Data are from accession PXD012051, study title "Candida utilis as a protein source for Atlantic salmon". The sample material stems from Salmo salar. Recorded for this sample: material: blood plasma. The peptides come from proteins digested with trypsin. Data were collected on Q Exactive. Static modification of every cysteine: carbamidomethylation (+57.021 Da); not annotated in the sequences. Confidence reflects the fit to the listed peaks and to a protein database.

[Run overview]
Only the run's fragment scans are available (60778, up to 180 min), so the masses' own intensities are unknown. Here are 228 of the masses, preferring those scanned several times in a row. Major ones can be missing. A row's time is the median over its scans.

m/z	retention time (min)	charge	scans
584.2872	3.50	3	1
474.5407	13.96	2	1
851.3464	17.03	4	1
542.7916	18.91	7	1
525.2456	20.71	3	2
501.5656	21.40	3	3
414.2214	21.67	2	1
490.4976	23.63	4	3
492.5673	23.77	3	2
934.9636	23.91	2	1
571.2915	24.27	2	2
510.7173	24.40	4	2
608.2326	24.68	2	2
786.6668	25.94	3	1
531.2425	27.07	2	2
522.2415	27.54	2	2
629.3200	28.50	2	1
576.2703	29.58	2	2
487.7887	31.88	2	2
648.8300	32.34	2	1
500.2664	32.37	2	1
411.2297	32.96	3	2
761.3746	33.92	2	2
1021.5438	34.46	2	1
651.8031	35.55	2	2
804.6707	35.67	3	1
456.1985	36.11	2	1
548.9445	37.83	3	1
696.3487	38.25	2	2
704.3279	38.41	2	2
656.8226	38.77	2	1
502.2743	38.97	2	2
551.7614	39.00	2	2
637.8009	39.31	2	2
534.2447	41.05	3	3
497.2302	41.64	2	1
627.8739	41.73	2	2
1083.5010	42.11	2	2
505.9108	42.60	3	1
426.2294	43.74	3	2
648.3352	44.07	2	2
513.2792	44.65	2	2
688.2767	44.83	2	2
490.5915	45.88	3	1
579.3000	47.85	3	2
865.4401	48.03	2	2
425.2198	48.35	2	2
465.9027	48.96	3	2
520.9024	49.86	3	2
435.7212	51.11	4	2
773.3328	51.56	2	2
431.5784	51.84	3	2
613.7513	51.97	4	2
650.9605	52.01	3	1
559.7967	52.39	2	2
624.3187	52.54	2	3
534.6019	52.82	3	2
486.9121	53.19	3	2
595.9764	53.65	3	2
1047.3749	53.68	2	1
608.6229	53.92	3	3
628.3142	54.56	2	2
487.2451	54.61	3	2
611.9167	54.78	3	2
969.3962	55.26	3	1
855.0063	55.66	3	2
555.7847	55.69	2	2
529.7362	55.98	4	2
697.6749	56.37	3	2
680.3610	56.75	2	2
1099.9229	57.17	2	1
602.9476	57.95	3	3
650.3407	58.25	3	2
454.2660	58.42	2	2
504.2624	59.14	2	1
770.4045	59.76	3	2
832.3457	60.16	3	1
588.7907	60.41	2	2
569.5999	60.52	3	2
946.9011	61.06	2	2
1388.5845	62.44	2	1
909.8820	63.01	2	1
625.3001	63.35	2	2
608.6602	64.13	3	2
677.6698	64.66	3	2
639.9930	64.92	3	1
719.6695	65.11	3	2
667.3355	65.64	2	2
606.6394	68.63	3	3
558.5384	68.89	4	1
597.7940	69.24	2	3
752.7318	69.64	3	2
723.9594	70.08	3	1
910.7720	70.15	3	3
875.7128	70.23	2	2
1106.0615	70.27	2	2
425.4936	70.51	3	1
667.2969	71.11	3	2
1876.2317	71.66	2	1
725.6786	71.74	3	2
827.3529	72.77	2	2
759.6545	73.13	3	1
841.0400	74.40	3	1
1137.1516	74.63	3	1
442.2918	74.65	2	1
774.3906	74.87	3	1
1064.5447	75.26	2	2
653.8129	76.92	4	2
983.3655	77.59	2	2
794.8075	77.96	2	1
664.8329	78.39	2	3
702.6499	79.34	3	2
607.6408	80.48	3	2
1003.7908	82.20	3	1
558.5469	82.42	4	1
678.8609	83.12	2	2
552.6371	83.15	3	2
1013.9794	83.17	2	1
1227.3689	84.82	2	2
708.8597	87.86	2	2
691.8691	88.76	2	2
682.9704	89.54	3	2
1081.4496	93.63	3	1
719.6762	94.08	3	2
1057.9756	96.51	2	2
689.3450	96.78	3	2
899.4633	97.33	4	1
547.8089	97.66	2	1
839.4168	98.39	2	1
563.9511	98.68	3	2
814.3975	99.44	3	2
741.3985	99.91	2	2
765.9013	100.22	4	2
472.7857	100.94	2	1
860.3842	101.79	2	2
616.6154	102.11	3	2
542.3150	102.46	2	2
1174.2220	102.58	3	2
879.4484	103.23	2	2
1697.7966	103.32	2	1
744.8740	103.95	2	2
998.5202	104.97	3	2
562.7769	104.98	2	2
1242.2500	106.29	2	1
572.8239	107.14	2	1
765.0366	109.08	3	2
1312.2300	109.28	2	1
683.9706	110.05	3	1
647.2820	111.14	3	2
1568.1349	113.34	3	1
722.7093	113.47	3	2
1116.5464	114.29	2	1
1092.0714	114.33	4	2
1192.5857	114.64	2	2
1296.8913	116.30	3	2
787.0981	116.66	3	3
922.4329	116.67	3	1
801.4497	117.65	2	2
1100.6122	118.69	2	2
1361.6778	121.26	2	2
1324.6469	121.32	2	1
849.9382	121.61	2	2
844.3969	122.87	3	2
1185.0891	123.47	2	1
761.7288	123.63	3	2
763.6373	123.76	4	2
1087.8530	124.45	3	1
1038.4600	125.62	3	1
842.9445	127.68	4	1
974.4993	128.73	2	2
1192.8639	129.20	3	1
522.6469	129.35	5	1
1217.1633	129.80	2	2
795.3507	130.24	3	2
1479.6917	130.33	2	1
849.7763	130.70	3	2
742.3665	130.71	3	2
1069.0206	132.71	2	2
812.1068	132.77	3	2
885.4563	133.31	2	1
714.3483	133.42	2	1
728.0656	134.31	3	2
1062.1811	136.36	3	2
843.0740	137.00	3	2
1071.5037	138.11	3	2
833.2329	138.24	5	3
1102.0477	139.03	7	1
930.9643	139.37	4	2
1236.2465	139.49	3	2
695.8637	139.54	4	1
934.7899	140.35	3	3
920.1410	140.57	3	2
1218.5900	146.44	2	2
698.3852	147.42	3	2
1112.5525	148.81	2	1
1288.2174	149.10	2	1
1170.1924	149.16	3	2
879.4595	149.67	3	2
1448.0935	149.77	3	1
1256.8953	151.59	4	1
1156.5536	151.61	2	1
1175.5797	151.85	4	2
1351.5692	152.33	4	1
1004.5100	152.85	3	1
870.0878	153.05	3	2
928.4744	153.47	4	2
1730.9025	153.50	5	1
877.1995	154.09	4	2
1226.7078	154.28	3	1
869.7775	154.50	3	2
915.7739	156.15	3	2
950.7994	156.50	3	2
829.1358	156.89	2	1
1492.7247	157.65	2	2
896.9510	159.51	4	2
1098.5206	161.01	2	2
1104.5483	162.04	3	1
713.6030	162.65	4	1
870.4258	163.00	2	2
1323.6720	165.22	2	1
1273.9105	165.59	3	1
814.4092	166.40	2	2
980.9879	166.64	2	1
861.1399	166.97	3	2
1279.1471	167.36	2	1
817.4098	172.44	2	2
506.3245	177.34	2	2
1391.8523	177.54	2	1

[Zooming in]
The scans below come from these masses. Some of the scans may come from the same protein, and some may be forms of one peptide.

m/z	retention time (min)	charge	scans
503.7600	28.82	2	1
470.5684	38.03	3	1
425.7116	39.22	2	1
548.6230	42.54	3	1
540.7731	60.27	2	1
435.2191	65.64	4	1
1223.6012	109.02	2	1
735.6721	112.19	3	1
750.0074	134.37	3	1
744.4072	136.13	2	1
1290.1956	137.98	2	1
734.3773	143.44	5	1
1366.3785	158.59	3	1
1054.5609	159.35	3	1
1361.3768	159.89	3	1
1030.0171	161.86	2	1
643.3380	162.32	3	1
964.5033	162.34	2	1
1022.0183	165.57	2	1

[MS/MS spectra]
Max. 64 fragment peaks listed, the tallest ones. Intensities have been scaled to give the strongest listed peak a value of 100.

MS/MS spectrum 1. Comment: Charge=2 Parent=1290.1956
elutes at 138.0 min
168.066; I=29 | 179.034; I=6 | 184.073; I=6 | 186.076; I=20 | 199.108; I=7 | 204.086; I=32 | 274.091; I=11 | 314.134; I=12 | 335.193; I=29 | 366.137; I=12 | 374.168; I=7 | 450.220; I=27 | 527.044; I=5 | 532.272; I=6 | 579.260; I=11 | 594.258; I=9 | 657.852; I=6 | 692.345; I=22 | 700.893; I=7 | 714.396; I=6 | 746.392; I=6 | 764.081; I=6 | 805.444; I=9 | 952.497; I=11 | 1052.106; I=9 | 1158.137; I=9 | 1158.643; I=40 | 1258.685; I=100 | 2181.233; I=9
Annotation: y3+ +STK 335.19, y4+ +D 450.22, y5+ +E 579.26, y6+ +L 692.35, y8+ +FI 952.50, internal-PDT 314.13
Possible sequences:
#1 SLPDTIM[+15.9949]LNRPFLLFILEDSTK	probable, 85%

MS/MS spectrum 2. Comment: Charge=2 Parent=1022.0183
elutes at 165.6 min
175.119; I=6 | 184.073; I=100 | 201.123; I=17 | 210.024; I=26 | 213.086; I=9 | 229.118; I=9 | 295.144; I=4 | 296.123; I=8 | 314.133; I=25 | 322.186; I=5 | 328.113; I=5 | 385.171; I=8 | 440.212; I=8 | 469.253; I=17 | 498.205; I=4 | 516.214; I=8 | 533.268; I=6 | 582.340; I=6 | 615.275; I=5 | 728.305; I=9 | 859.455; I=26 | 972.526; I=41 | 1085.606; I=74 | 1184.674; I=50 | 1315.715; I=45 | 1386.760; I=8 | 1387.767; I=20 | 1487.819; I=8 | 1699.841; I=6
Annotation: y1+ +R 175.12, y2+ +F 322.19, y3+ +F 469.25, y4+ +I 582.34, y6+ +NY 859.46, y7+ +I 972.53, y8+ +L 1085.61, y9+ +V 1184.67, y10+ +M 1315.72, y11+ +A 1386.76, y12+ +T 1487.82, b2+ +DL 229.12, b7+ 728.31, a2+ 201.12, internal-DP 213.09, internal-FF 295.14, internal-PDT-H2O 296.12, internal-PDT 314.13, internal-DPD 328.11, internal-PDTA 385.17, internal-PDTAM 516.21, internal-PDTAMV 615.28
Possible sequences:
#1 DLDPDTAMVLINYIFFR	confident, 99%

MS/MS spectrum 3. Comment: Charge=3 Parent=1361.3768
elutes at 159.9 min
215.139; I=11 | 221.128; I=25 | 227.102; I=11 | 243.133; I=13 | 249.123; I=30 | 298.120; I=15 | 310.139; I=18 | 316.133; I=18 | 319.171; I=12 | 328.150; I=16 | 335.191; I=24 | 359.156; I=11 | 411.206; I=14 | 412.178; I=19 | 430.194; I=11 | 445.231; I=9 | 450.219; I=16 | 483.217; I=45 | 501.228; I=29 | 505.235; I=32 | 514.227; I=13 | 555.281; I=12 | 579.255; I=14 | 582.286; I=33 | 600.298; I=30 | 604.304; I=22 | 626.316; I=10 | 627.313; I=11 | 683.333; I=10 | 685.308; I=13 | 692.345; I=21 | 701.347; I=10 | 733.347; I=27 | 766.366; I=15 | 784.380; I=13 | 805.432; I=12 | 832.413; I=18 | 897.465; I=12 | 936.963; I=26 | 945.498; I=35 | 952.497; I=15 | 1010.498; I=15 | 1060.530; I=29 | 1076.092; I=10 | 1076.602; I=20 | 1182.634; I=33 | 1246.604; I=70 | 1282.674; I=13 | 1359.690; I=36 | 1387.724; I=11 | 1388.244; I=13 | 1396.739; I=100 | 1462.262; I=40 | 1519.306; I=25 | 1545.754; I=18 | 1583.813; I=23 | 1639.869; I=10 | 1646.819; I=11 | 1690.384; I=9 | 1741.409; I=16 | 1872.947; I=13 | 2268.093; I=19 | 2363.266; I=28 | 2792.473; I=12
Annotation: y3+ +STK 335.19, y4+ +D 450.22, y5+ +E 579.26, y6+ +L 692.35, y7+ +I 805.43, y8+ +F 952.50, y18++ 1076.60, y20++ +PD 1182.63, y22++ +SL 1282.67, y24+ +PM 2792.47, y24++ 1396.74, y25++ +M 1462.26, y28++ +IEI 1639.87, y29++ +T 1690.38, b4+ 359.16, b5+ +A 430.19, b6+ +A 501.23, b7+ +V 600.30, b8+ +T 701.35, y24-H2O++ 1387.72, y24-NH3++ 1388.24, b5-H2O+ 412.18, b6-H2O+ 483.22, b7-H2O+ 582.29, b8-H2O+ 683.33, b9-H2O+ 784.38, b10-H2O+ 897.47, internal-TI 215.14, internal-IE 243.13, internal-PMS-H2O 298.12, internal-PMS 316.13, internal-TTIE 445.23
Possible sequences:
#1 GTEAAAVTTIEIMPMSLPDTIMLN[+0.9840]RPFLLFILEDSTK picked at isotope +2	probable, 90%

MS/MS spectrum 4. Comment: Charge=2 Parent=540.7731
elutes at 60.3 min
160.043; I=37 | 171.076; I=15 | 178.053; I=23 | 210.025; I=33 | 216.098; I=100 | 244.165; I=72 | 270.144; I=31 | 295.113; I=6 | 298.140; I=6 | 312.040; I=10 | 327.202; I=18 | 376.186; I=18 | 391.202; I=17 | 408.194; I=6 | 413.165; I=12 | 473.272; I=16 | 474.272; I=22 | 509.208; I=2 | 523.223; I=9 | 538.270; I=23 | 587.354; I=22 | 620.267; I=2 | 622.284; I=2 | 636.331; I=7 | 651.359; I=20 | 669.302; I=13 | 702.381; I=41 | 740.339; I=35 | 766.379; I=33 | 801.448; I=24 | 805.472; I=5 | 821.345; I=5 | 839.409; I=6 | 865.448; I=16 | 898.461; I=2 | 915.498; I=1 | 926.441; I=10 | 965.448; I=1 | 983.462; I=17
Annotation: y2+ +PK 244.17, y3+ +M[+15.9949] 391.20, y4+ +F 538.27, y5+ +I 651.36, y6+ +D 766.38, y7+ +V 865.45, b2+ +TN 216.10, y3-CH4SO+ 327.20, y4-CH4SO+ 474.27, y5-CH4SO+ 587.35, y6-CH4SO+ 702.38, y7-CH4SO+ 801.45, y8-CH4SO+ 915.50, b3-NH3+ 298.14, b4-NH3+ 413.17, internal-FM[+15.9949] 295.11, internal-DIF 376.19, internal-IFM[+15.9949] 408.19, internal-DIFM[+15.9949] 523.22
Possible sequences:
#1 TNVDIFM[+15.9949]PK	confident, 99%
Probably co-isolated: VGSVAESMFR/2 at m/z 541.77, with y5+ 669.30, y6+ 740.34, y7+ 839.41, y8+ 926.44, y9+ 983.46

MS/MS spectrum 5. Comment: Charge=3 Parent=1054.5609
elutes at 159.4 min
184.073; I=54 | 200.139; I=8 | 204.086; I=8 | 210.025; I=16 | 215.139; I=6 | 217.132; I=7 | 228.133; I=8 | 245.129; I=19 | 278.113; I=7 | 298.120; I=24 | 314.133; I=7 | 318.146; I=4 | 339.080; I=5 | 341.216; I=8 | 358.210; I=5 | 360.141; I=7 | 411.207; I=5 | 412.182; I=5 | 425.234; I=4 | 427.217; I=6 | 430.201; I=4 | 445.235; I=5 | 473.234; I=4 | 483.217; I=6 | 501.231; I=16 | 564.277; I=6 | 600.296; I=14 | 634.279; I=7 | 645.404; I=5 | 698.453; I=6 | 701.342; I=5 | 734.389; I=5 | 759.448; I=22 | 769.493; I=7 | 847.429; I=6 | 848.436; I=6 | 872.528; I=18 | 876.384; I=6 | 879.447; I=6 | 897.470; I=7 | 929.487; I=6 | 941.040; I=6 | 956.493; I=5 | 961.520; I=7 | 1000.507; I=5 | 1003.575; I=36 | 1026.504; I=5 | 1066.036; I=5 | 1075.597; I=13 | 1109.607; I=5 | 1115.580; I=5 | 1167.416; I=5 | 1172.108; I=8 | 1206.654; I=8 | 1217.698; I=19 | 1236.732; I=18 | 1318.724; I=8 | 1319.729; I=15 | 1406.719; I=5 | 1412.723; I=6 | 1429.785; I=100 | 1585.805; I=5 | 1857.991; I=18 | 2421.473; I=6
Annotation: y5+ 645.40, y6+ +N 759.45, y7+ +L 872.53, y8+ +M 1003.58, y10+ +TI 1217.70, y12+ +PD 1429.79, y16+ 1857.99, y16++ 929.49, b6+ 501.23, b7+ +V 600.30, b8+ +T 701.34, y19-NH3++ 1115.58, y20-NH3++ 1172.11, b5-H2O+ 412.18, b6-H2O+ 483.22, b10-H2O+ 897.47, b11-H2O+ 1026.50, a6+ 473.23, internal-LN-CO 200.14, internal-TI 215.14, internal-LN 228.13, internal-IM 245.13, internal-PDT 314.13, internal-PFL 358.21, internal-LPDT 427.22
Possible sequences:
#1 GTEAAAVTTIEIM[+15.9949]PMSLPDTIMLNRPFLL	probable, 90%

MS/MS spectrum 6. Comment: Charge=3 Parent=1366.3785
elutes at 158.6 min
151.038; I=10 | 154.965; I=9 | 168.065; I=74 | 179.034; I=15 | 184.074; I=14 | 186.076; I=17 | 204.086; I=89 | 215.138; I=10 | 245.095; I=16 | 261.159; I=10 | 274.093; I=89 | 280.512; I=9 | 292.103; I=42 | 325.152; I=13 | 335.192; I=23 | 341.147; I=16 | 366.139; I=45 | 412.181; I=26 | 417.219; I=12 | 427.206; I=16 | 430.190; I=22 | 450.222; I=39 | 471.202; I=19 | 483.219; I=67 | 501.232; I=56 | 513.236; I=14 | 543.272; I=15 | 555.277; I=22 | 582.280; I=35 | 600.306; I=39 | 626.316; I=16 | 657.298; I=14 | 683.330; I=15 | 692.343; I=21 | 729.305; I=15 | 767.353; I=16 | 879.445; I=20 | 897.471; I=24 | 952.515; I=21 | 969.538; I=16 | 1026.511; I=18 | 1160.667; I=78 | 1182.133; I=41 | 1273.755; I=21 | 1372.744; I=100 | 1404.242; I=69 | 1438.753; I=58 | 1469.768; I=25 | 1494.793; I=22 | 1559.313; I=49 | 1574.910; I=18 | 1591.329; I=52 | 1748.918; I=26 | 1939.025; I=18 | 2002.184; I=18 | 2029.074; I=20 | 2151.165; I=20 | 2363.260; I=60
Annotation: y3+ +STK 335.19, y4+ +D 450.22, y6+ +LE 692.34, y8+ +FI 952.52, y18+ 2151.17, y20+ +PD 2363.26, y20++ 1182.13, y24++ 1404.24, y25++ +M 1469.77, b5+ 430.19, b6+ +A 501.23, b7+ +V 600.31, y10-H2O+ 1160.67, b4-H2O+ 341.15, b5-H2O+ 412.18, b6-H2O+ 483.22, b7-H2O+ 582.28, b8-H2O+ 683.33, b10-H2O+ 897.47, b11-H2O+ 1026.51, internal-TI 215.14, internal-PM[+15.9949] 245.10, internal-FL 261.16
Possible sequences:
#1 GTEAAAVTTIEIMPM[+15.9949]SLPDTIMLNRPFLLFILEDSTK picked at isotope +2	probable, 85%

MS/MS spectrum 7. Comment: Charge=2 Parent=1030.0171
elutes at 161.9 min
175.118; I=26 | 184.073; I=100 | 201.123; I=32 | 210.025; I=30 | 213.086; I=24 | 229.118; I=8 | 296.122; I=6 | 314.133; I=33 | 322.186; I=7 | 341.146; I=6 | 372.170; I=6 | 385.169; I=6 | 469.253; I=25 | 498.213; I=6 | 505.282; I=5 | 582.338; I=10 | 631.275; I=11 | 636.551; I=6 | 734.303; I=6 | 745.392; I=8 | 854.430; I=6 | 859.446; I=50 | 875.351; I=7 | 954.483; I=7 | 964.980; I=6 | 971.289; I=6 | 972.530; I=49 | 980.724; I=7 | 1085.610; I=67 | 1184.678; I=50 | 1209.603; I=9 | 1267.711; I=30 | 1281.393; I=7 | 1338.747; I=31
Compared with scan 2, this peptide measures about 16.00 Da heavier. Shared peaks include scan 2's y1+, y2+, y3+, y4+, y6+, y7+, y8+ and y9+.
Annotation: y1+ +R 175.12, y2+ +F 322.19, y3+ +F 469.25, y4+ +I 582.34, y5+ +Y 745.39, y6+ +N 859.45, y7+ +I 972.53, y8+ +L 1085.61, y9+ +V 1184.68, b2+ +DL 229.12, b8+ 875.35, y10-CH4SO+ 1267.71, y11-CH4SO+ 1338.75, a2+ 201.12, internal-DP 213.09, internal-PDT-H2O 296.12, internal-PDT 314.13, internal-PDTA 385.17, internal-PDTAM[+15.9949]V 631.28
Possible sequences:
#1 DLDPDTAM[+15.9949]VLINYIFFR	confident, 99%

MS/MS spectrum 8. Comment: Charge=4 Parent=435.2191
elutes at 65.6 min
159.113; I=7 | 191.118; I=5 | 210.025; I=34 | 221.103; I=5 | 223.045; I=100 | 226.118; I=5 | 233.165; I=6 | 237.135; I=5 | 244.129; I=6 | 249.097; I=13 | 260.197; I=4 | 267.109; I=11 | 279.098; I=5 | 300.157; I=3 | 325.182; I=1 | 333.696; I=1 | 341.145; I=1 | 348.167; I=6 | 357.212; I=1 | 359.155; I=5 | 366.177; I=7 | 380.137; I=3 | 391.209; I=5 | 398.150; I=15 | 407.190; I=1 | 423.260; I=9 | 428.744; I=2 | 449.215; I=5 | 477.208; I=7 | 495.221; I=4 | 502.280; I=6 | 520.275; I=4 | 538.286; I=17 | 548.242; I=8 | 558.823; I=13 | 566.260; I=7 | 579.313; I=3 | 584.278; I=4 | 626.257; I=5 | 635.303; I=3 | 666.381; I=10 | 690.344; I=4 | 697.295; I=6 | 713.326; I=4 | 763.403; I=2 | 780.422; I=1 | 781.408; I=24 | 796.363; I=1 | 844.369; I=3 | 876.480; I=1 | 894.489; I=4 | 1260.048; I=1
Annotation: y2+ +LK 260.20, y3+ +Y 423.26, y4+ +D 538.29, y5+ +K 666.38, y5++ 333.70, y6+ +N[+0.9840] 781.41, y6++ 391.21, y7+ +I 894.49, b3+ +MEH 398.15, b5+ +VE 626.26, b6+ +A 697.30, b7+ +F 844.37, b13++ 796.36, y4-H2O+ 520.28, y5-NH3++ 325.18, y6-H2O+ 763.40, y7-H2O+ 876.48, b3-H2O+ 380.14, internal-VEA 300.16, internal-EHV-H2O 348.17, internal-IN[+0.9840]K 357.21, internal-N[+0.9840]KD 359.16, internal-EHV 366.18, internal-KDY 407.19, internal-EHVE 495.22
Possible sequences:
#1 MEHVEAFIN[+0.9840]KDYLK	confident, 99%

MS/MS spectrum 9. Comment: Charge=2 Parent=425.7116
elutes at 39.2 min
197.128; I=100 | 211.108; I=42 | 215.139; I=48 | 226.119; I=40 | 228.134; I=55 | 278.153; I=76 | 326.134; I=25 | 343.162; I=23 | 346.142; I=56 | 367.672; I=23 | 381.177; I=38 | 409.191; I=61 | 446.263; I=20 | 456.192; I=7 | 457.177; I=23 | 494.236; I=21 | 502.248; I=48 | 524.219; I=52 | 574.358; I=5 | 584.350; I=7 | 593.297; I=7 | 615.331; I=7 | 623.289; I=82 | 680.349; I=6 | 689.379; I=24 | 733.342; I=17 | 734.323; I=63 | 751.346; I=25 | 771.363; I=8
Annotation: y2+ +MK 278.15, y3+ +M 409.19, y4+ +D 524.22, y5+ +V 623.29, y6+ +Q 751.35, b2+ +VQ 228.13, y6-H2O+ 733.34, y6-NH3+ 734.32, b2-NH3+ 211.11, internal-QVD 343.16, internal-VDM 346.14
Possible sequences:
#1 VQVDMMK	confident, 99%

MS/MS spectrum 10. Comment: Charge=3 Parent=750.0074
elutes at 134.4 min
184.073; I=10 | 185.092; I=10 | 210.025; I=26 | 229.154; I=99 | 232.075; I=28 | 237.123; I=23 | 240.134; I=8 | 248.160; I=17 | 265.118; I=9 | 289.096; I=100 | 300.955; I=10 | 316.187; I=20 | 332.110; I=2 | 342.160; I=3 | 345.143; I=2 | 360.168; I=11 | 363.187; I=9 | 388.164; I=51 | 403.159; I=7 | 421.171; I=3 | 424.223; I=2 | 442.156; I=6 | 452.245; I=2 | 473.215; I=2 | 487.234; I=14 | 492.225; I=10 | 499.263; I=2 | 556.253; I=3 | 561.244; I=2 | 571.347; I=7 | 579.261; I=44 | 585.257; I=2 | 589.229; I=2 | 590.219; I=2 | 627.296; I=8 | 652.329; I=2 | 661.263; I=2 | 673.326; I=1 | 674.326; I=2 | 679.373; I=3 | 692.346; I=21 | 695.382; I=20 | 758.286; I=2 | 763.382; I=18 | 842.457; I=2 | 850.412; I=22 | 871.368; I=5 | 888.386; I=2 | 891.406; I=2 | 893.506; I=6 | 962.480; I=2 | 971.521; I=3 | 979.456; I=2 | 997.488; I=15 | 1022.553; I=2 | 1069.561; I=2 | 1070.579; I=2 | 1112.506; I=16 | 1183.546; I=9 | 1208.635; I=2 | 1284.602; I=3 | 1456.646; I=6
Annotation: y2+ +TK 248.16, y3+ +D 363.19, y4+ +E 492.23, y5+ +S 579.26, y6+ +I 692.35, y7+ +A 763.38, y8+ +S 850.41, y9+ +F 997.49, y10+ +D 1112.51, y11+ +A 1183.55, y12+ +T 1284.60, y14+ +GD 1456.65, b2+ +[+43.0058]-GM 232.08, b3+ +G 289.10, b4+ +V 388.16, b5+ +V 487.23, b6-H2O+ 556.25, b7-H2O+ 627.30, a4+ 360.17, internal-SED 332.11, internal-GDTA 345.14, internal-FGDT 421.17
Possible sequences:
#1 [+43.0058]-GMGVVSAFGDTADFSAISEDTK	probable, 90%

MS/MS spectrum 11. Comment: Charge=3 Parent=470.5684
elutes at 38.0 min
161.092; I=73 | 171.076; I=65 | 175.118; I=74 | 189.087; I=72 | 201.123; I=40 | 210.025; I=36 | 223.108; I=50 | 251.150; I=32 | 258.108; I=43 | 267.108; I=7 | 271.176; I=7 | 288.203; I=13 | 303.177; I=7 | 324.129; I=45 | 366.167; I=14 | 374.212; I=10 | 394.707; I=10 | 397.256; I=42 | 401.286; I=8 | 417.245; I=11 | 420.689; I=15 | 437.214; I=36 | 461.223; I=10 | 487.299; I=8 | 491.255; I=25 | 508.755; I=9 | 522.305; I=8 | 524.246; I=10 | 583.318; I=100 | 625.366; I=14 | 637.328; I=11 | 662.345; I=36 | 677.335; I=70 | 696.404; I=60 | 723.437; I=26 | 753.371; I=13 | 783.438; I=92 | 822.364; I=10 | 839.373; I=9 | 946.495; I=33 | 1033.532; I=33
Annotation: y3+ +HLK 397.26, y5+ +GE 583.32, y6+ +L 696.40, y7+ +S 783.44, y8+ +Y 946.50, y9+ +S 1033.53, b2+ +ST 189.09, y9-NH3++ 508.76, b2-H2O+ 171.08, b3-H2O+ 258.11, a2+ 161.09, internal-SL 201.12, internal-HL 251.15, internal-EH 267.11, internal-GEH 324.13, internal-LGEH 437.21
Possible sequences:
#1 STSTSYSLGEHLK	confident, 99%

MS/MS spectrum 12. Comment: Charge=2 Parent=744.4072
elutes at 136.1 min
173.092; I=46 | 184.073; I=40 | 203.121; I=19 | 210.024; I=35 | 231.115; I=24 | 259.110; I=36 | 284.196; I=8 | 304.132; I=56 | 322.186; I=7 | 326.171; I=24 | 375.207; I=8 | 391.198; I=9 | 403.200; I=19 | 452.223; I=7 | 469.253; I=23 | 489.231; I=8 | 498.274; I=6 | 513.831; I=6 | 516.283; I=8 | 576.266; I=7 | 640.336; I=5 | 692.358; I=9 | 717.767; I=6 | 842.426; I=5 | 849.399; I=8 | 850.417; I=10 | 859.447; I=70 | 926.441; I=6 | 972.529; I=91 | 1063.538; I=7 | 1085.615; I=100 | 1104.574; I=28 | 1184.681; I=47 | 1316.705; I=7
Against scan 2, the neutral mass is about 555.22 Da lighter. Recurring here: scan 2's y2+, y3+, y6+, y7+, y8+ and y9+.
Annotation: y2+ +FR 322.19, y3+ +F 469.25, y6+ +NYI 859.45, y7+ +I 972.53, y8+ +L 1085.62, y9+ +V 1184.68, b2+ +TA 173.09, b3+ +M 304.13, b4+ +V 403.20, b5+ +L 516.28, y3-NH3+ 452.22, y6-NH3+ 842.43, b5-H2O+ 498.27, a4+ 375.21, internal-MV-CO 203.12, internal-MV 231.12, internal-INY 391.20
Possible sequences:
#1 TAMVLINYIFFR	confident, 99%

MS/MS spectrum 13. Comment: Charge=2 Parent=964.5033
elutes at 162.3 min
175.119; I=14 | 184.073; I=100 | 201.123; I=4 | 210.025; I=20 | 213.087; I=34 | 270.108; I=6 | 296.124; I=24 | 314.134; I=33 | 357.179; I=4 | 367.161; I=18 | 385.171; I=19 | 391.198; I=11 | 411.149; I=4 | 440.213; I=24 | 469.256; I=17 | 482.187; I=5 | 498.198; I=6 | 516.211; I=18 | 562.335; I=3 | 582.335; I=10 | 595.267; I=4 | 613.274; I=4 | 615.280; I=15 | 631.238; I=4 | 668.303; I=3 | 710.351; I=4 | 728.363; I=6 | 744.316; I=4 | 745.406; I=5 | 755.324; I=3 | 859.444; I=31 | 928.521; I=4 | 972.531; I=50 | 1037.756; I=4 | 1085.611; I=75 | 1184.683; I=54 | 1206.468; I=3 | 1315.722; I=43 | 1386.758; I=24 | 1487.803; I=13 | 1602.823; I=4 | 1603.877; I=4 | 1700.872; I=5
Compared with scan 2, the neutral mass is about 115.03 Da lighter. The peaks in common include that scan's y4+, y6+, y7+, y8+, y9+, y10+, y11+ and y12+. Moved by the same mass: that scan's b7+ to 613.27 (b6+ here).
Annotation: y1+ +R 175.12, y3+ +FF 469.26, y4+ +I 582.34, y5+ +Y 745.41, y6+ +N 859.44, y7+ +I 972.53, y8+ +L 1085.61, y9+ +V 1184.68, y10+ +M 1315.72, y11+ +A 1386.76, y12+ +T 1487.80, y13+ +D 1602.82, b6+ 613.27, b7+ +M 744.32, b6-H2O+ 595.27, a2+ 201.12, internal-DP 213.09, internal-PDT-H2O 296.12, internal-PDT 314.13, internal-PDTA 385.17, internal-INY 391.20, internal-PDTAM 516.21, internal-PDTAMV 615.28
Possible sequences:
#1 LDPDTAMVLINYIFFR	confident, 99%

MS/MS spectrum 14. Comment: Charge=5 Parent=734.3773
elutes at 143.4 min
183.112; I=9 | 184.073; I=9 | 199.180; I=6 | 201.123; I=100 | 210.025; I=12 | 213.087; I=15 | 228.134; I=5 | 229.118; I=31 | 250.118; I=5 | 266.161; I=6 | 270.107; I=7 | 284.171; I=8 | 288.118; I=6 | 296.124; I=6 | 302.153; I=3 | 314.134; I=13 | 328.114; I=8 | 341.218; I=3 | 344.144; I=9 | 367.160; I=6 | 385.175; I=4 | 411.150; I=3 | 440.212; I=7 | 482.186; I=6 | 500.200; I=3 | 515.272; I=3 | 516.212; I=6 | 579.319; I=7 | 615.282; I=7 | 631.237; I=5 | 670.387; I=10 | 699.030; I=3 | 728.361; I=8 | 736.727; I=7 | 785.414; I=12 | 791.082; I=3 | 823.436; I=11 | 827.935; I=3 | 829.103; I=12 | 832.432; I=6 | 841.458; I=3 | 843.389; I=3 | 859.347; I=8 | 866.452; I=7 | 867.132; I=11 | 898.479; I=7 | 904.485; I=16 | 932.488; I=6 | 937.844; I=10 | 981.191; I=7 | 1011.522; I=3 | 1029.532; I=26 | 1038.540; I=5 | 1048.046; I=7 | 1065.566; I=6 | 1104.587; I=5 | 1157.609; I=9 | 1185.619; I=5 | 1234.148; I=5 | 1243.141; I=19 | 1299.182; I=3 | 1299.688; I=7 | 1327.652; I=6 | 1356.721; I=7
Annotation: y2+ +HK 284.17, y6+ 670.39, y7+ +D 785.41, y8+ +F 932.49, y9+ +P 1029.53, y9++ 515.27, y10++ +K 579.32, y19++ 1185.62, y21++ +IN 1299.18, y21+++ 866.45, b2+ +DL 229.12, b3+ +D 344.14, b8+ 859.35, y2-H2O+ 266.16, y9-H2O+ 1011.52, y17-H2O++ 1038.54, a2+ 201.12, internal-DP 213.09, internal-IN 228.13, internal-DTA-H2O 270.11, internal-DTA 288.12, internal-PDT-H2O 296.12, internal-AMV 302.15, internal-PDT 314.13, internal-DPD 328.11, internal-LIN 341.22, internal-PDTAM 516.21, internal-PDTAMV 615.28, y21++ isotope 1299.69
Possible sequences:
#1 DLDPDTAMVLINYIFFRGKWDKPFDATLTHK	probable, 90%

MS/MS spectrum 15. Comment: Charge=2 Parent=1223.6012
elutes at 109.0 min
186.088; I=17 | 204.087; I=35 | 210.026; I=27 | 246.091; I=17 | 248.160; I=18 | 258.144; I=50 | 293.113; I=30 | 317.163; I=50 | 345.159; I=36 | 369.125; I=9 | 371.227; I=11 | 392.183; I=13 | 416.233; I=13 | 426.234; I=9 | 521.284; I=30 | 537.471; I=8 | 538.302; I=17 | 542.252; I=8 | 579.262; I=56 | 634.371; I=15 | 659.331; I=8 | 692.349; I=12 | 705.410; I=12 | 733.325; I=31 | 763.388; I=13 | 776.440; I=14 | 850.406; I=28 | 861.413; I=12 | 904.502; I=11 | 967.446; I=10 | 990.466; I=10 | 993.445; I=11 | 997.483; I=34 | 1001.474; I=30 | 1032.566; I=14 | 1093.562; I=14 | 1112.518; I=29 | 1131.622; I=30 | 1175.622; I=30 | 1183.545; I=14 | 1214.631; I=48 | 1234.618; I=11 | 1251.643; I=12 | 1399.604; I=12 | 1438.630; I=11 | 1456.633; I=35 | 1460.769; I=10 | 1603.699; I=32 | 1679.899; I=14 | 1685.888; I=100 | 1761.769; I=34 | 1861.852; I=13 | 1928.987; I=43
Relative to scan 10, this peptide measures about 198.19 Da heavier. Shared peaks include scan 10's y5+, y6+, y7+, y8+, y9+, y10+, y11+ and y14+.
Annotation: y2+ +TK 248.16, y5+ +SED 579.26, y6+ +I 692.35, y7+ +A 763.39, y8+ +S 850.41, y9+ +F 997.48, y10+ +D 1112.52, y11+ +A 1183.55, y13+ +DT 1399.60, y14+ +G 1456.63, y15+ +F 1603.70, y17+ +SA 1761.77, y14-H2O+ 1438.63, b14-NH3++ 659.33, internal-GMG 246.09, internal-VSA 258.14, internal-KGM 317.16, internal-GMGV 345.16
Possible sequences:
#1 LKGMGVVSAFGDTADFSAISEDTK	confident, 99%

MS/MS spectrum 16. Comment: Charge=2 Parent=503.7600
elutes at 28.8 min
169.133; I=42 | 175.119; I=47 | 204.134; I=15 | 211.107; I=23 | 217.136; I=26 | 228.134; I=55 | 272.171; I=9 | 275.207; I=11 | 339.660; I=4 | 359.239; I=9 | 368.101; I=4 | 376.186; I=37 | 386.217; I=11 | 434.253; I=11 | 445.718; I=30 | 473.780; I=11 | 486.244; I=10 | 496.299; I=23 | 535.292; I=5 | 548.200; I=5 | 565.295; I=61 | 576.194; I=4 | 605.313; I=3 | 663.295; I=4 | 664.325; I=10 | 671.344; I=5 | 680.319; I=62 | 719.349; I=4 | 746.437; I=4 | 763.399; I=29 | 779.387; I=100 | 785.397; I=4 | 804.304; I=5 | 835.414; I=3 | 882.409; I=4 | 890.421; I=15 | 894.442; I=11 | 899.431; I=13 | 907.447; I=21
Against scan 9, the neutral mass is about 156.10 Da heavier. The peaks in common include scan 9's b2+. Shifted by that mass: that scan's y2+ to 434.25 (y3+ here), y3+ to 565.30 (y4+ here), y4+ to 680.32 (y5+ here), y5+ to 779.39 (y6+ here), y6+ to 907.45 (y7+ here).
Annotation: y1+ +R 175.12, y3+ +MK 434.25, y4+ +M 565.30, y5+ +D 680.32, y6+ +V 779.39, y7+ +Q 907.45, b2+ +VQ 228.13, y5-NH3+ 663.30, y7-NH3+ 890.42, y7-NH3++ 445.72, b2-NH3+ 211.11
Possible sequences:
#1 VQVDMMKR	confident, 99%

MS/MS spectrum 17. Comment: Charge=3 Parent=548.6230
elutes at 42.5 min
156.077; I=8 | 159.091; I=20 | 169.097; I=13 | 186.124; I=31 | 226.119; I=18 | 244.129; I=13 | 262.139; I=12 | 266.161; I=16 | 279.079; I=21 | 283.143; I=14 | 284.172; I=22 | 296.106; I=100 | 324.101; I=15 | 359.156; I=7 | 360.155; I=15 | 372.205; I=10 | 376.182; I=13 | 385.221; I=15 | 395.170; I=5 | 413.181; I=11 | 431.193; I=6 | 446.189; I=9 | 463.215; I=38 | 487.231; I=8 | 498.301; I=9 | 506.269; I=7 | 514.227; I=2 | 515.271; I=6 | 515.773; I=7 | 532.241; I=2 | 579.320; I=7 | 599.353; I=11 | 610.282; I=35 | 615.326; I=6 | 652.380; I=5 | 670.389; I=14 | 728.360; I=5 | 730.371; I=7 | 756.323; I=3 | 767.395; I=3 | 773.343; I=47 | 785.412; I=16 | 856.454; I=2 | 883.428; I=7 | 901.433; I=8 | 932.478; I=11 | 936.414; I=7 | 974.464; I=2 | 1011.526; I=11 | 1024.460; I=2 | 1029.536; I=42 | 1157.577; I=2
Compared with scan 14, the neutral mass is about 2024.00 Da lighter. The peaks in common include that scan's y2+, y6+, y7+, y8+, y9+, y9++ and y10++.
Annotation: y2+ +HK 284.17, y3+ +T 385.22, y4+ +L 498.30, y5+ +T 599.35, y6+ +A 670.39, y7+ +D 785.41, y8+ +F 932.48, y9+ +P 1029.54, y9++ 515.27, y10++ +K 579.32, b2+ +GK 186.12, b3+ +W 372.21, b4+ +D 487.23, b5+ +K 615.33, b8+ +PFD 974.46, y2-H2O+ 266.16, y6-H2O+ 652.38, y7-H2O+ 767.40, y9-H2O+ 1011.53, y9-H2O++ 506.27, b2-NH3+ 169.10, internal-PFD 360.16, internal-PFDA 431.19, internal-PFDAT 532.24, Imm-W 159.09, y9++ isotope 515.77
Possible sequences:
#1 GKWDKPFDATLTHK	confident, 99%
Probably co-isolated: CYYFSNDK/2 at m/z 548.72, with y2+ 262.14, b2+ 324.10, y3+ 376.18, y4+ 463.22, y5+ 610.28, y6+ 773.34, y7+ 936.41

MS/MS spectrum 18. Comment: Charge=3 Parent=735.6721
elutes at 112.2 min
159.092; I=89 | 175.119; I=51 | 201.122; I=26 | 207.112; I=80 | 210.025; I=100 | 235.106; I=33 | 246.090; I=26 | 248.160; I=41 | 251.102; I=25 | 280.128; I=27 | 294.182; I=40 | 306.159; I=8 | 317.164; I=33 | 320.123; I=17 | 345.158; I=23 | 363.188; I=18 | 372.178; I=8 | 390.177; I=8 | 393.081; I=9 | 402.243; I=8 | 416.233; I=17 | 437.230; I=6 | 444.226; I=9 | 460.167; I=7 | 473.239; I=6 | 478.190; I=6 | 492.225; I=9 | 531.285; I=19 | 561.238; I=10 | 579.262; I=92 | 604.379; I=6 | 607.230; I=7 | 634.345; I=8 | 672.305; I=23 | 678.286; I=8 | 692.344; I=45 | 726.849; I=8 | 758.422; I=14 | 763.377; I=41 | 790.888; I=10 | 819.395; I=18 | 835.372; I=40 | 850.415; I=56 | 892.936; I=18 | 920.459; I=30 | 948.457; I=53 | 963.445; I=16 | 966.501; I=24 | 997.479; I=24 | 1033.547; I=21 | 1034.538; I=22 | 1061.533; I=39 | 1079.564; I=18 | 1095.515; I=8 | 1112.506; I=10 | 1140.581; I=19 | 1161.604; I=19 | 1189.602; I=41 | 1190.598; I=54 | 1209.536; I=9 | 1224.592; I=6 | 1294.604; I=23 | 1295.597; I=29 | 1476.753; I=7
Compared with scan 10, the neutral mass is about 43.01 Da lighter. The peaks in common include that scan's y3+, y4+, y5+, y6+, y7+, y8+, y9+ and y10+. Moved by the same mass: that scan's b3+ to 246.09, b4+ to 345.16, b5+ to 444.23.
Annotation: y2+ +TK 248.16, y3+ +D 363.19, y4+ +E 492.23, y5+ +S 579.26, y6+ +I 692.34, y7+ +A 763.38, y8+ +S 850.42, y9+ +F 997.48, y10+ +D 1112.51, b3+ +GMG 246.09, b4+ +V 345.16, b5+ +V 444.23, a4+ 317.16, a5+ 416.23, internal-FGD 320.12
Possible sequences:
#1 GMGVVSAFGDTADFSAISEDTK	confident, 99%

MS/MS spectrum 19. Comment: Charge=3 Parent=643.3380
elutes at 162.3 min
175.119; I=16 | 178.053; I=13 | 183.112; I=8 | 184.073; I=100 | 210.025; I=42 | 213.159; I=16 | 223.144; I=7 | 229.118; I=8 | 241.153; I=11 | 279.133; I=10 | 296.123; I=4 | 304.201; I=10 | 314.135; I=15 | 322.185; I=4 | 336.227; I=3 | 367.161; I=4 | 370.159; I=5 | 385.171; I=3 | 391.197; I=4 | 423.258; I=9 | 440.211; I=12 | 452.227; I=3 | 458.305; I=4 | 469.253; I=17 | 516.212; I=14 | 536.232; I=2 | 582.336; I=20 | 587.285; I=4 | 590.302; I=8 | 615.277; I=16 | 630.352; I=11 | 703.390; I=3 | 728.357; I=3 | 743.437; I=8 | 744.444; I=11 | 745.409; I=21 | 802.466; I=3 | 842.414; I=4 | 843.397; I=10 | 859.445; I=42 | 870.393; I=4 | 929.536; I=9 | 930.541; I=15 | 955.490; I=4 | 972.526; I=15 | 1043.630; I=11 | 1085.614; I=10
Same neutral mass as scan 13, in a different charge state and at about the same time. Recurring here: scan 13's y1+, y3+, y4+, y5+, y6+, y7+ and y8+.
Annotation: y1+ +R 175.12, y2+ +F 322.19, y3+ +F 469.25, y4+ +I 582.34, y5+ +Y 745.41, y6+ +N 859.45, y7+ +I 972.53, y8+ +L 1085.61, b2+ +LD 229.12, b8+ 843.40, y3-NH3+ 452.23, y6-NH3+ 842.41, y7-NH3+ 955.49, internal-PDT-H2O 296.12, internal-PDT 314.14, internal-PDTA 385.17, internal-INY 391.20, internal-PDTAM 516.21, internal-PDTAMV 615.28
Possible sequences:
#1 LDPDTAMVLINYIFFR	confident, 99%

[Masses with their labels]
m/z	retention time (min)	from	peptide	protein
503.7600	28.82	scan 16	VQVDMMKR	Alpha-1-antitrypsin homolog (A0A1S3SAE4)
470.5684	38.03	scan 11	STSTSYSLGEHLK	Alpha-1-antitrypsin homolog (A0A1S3SAE4)
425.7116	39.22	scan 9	VQVDMMK	Alpha-1-antitrypsin homolog (A0A1S3SAE4)
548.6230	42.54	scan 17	GKWDKPFDATLTHK	Alpha-1-antitrypsin homolog (A0A1S3SAE4)
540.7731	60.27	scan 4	TNVDIFM[+15.9949]PK	Alpha-1-antitrypsin homolog (A0A1S3SAE4)
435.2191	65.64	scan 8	MEHVEAFIN[+0.9840]KDYLK	Alpha-1-antitrypsin homolog (A0A1S3SAE4)
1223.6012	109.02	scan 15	LKGMGVVSAFGDTADFSAISEDTK	Alpha-1-antitrypsin homolog (A0A1S3SAE4)
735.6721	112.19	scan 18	GMGVVSAFGDTADFSAISEDTK	Alpha-1-antitrypsin homolog (A0A1S3SAE4)
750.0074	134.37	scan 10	[+43.0058]-GMGVVSAFGDTADFSAISEDTK	Alpha-1-antitrypsin homolog (A0A1S3SAE4)
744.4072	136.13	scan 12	TAMVLINYIFFR	Alpha-1-antitrypsin homolog (A0A1S3SAE4)
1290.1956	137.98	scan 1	SLPDTIM[+15.9949]LNRPFLLFILEDSTK	Alpha-1-antitrypsin homolog (A0A1S3SAE4)
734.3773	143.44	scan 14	DLDPDTAMVLINYIFFRGKWDKPFDATLTHK	Alpha-1-antitrypsin homolog (A0A1S3SAE4)
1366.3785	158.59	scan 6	GTEAAAVTTIEIMPM[+15.9949]SLPDTIMLNRPFLLFILEDSTK picked at isotope +2	Alpha-1-antitrypsin homolog (A0A1S3SAE4)
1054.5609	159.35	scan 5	GTEAAAVTTIEIM[+15.9949]PMSLPDTIMLNRPFLL	Alpha-1-antitrypsin homolog (A0A1S3SAE4)
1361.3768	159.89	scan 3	GTEAAAVTTIEIMPMSLPDTIMLN[+0.9840]RPFLLFILEDSTK picked at isotope +2	Alpha-1-antitrypsin homolog (A0A1S3SAE4)
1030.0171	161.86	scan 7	DLDPDTAM[+15.9949]VLINYIFFR	Alpha-1-antitrypsin homolog (A0A1S3SAE4)
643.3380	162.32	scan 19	LDPDTAMVLINYIFFR	Alpha-1-antitrypsin homolog (A0A1S3SAE4)
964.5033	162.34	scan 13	LDPDTAMVLINYIFFR	Alpha-1-antitrypsin homolog (A0A1S3SAE4)
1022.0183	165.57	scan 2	DLDPDTAMVLINYIFFR	Alpha-1-antitrypsin homolog (A0A1S3SAE4)

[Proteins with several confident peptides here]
- Scans 1, 2, 3, 4, 5, 6, 7, 8, 9, 10, 11, 12, 13, 14, 15, 16, 17, 18 and 19: 15 peptides of Alpha-1-antitrypsin homolog (LOC106608112, A0A1S3SAE4). These scans cover residues 207-237, 248-255, 292-305, 314-322, 324-358 and 376-412 of its 426 residues.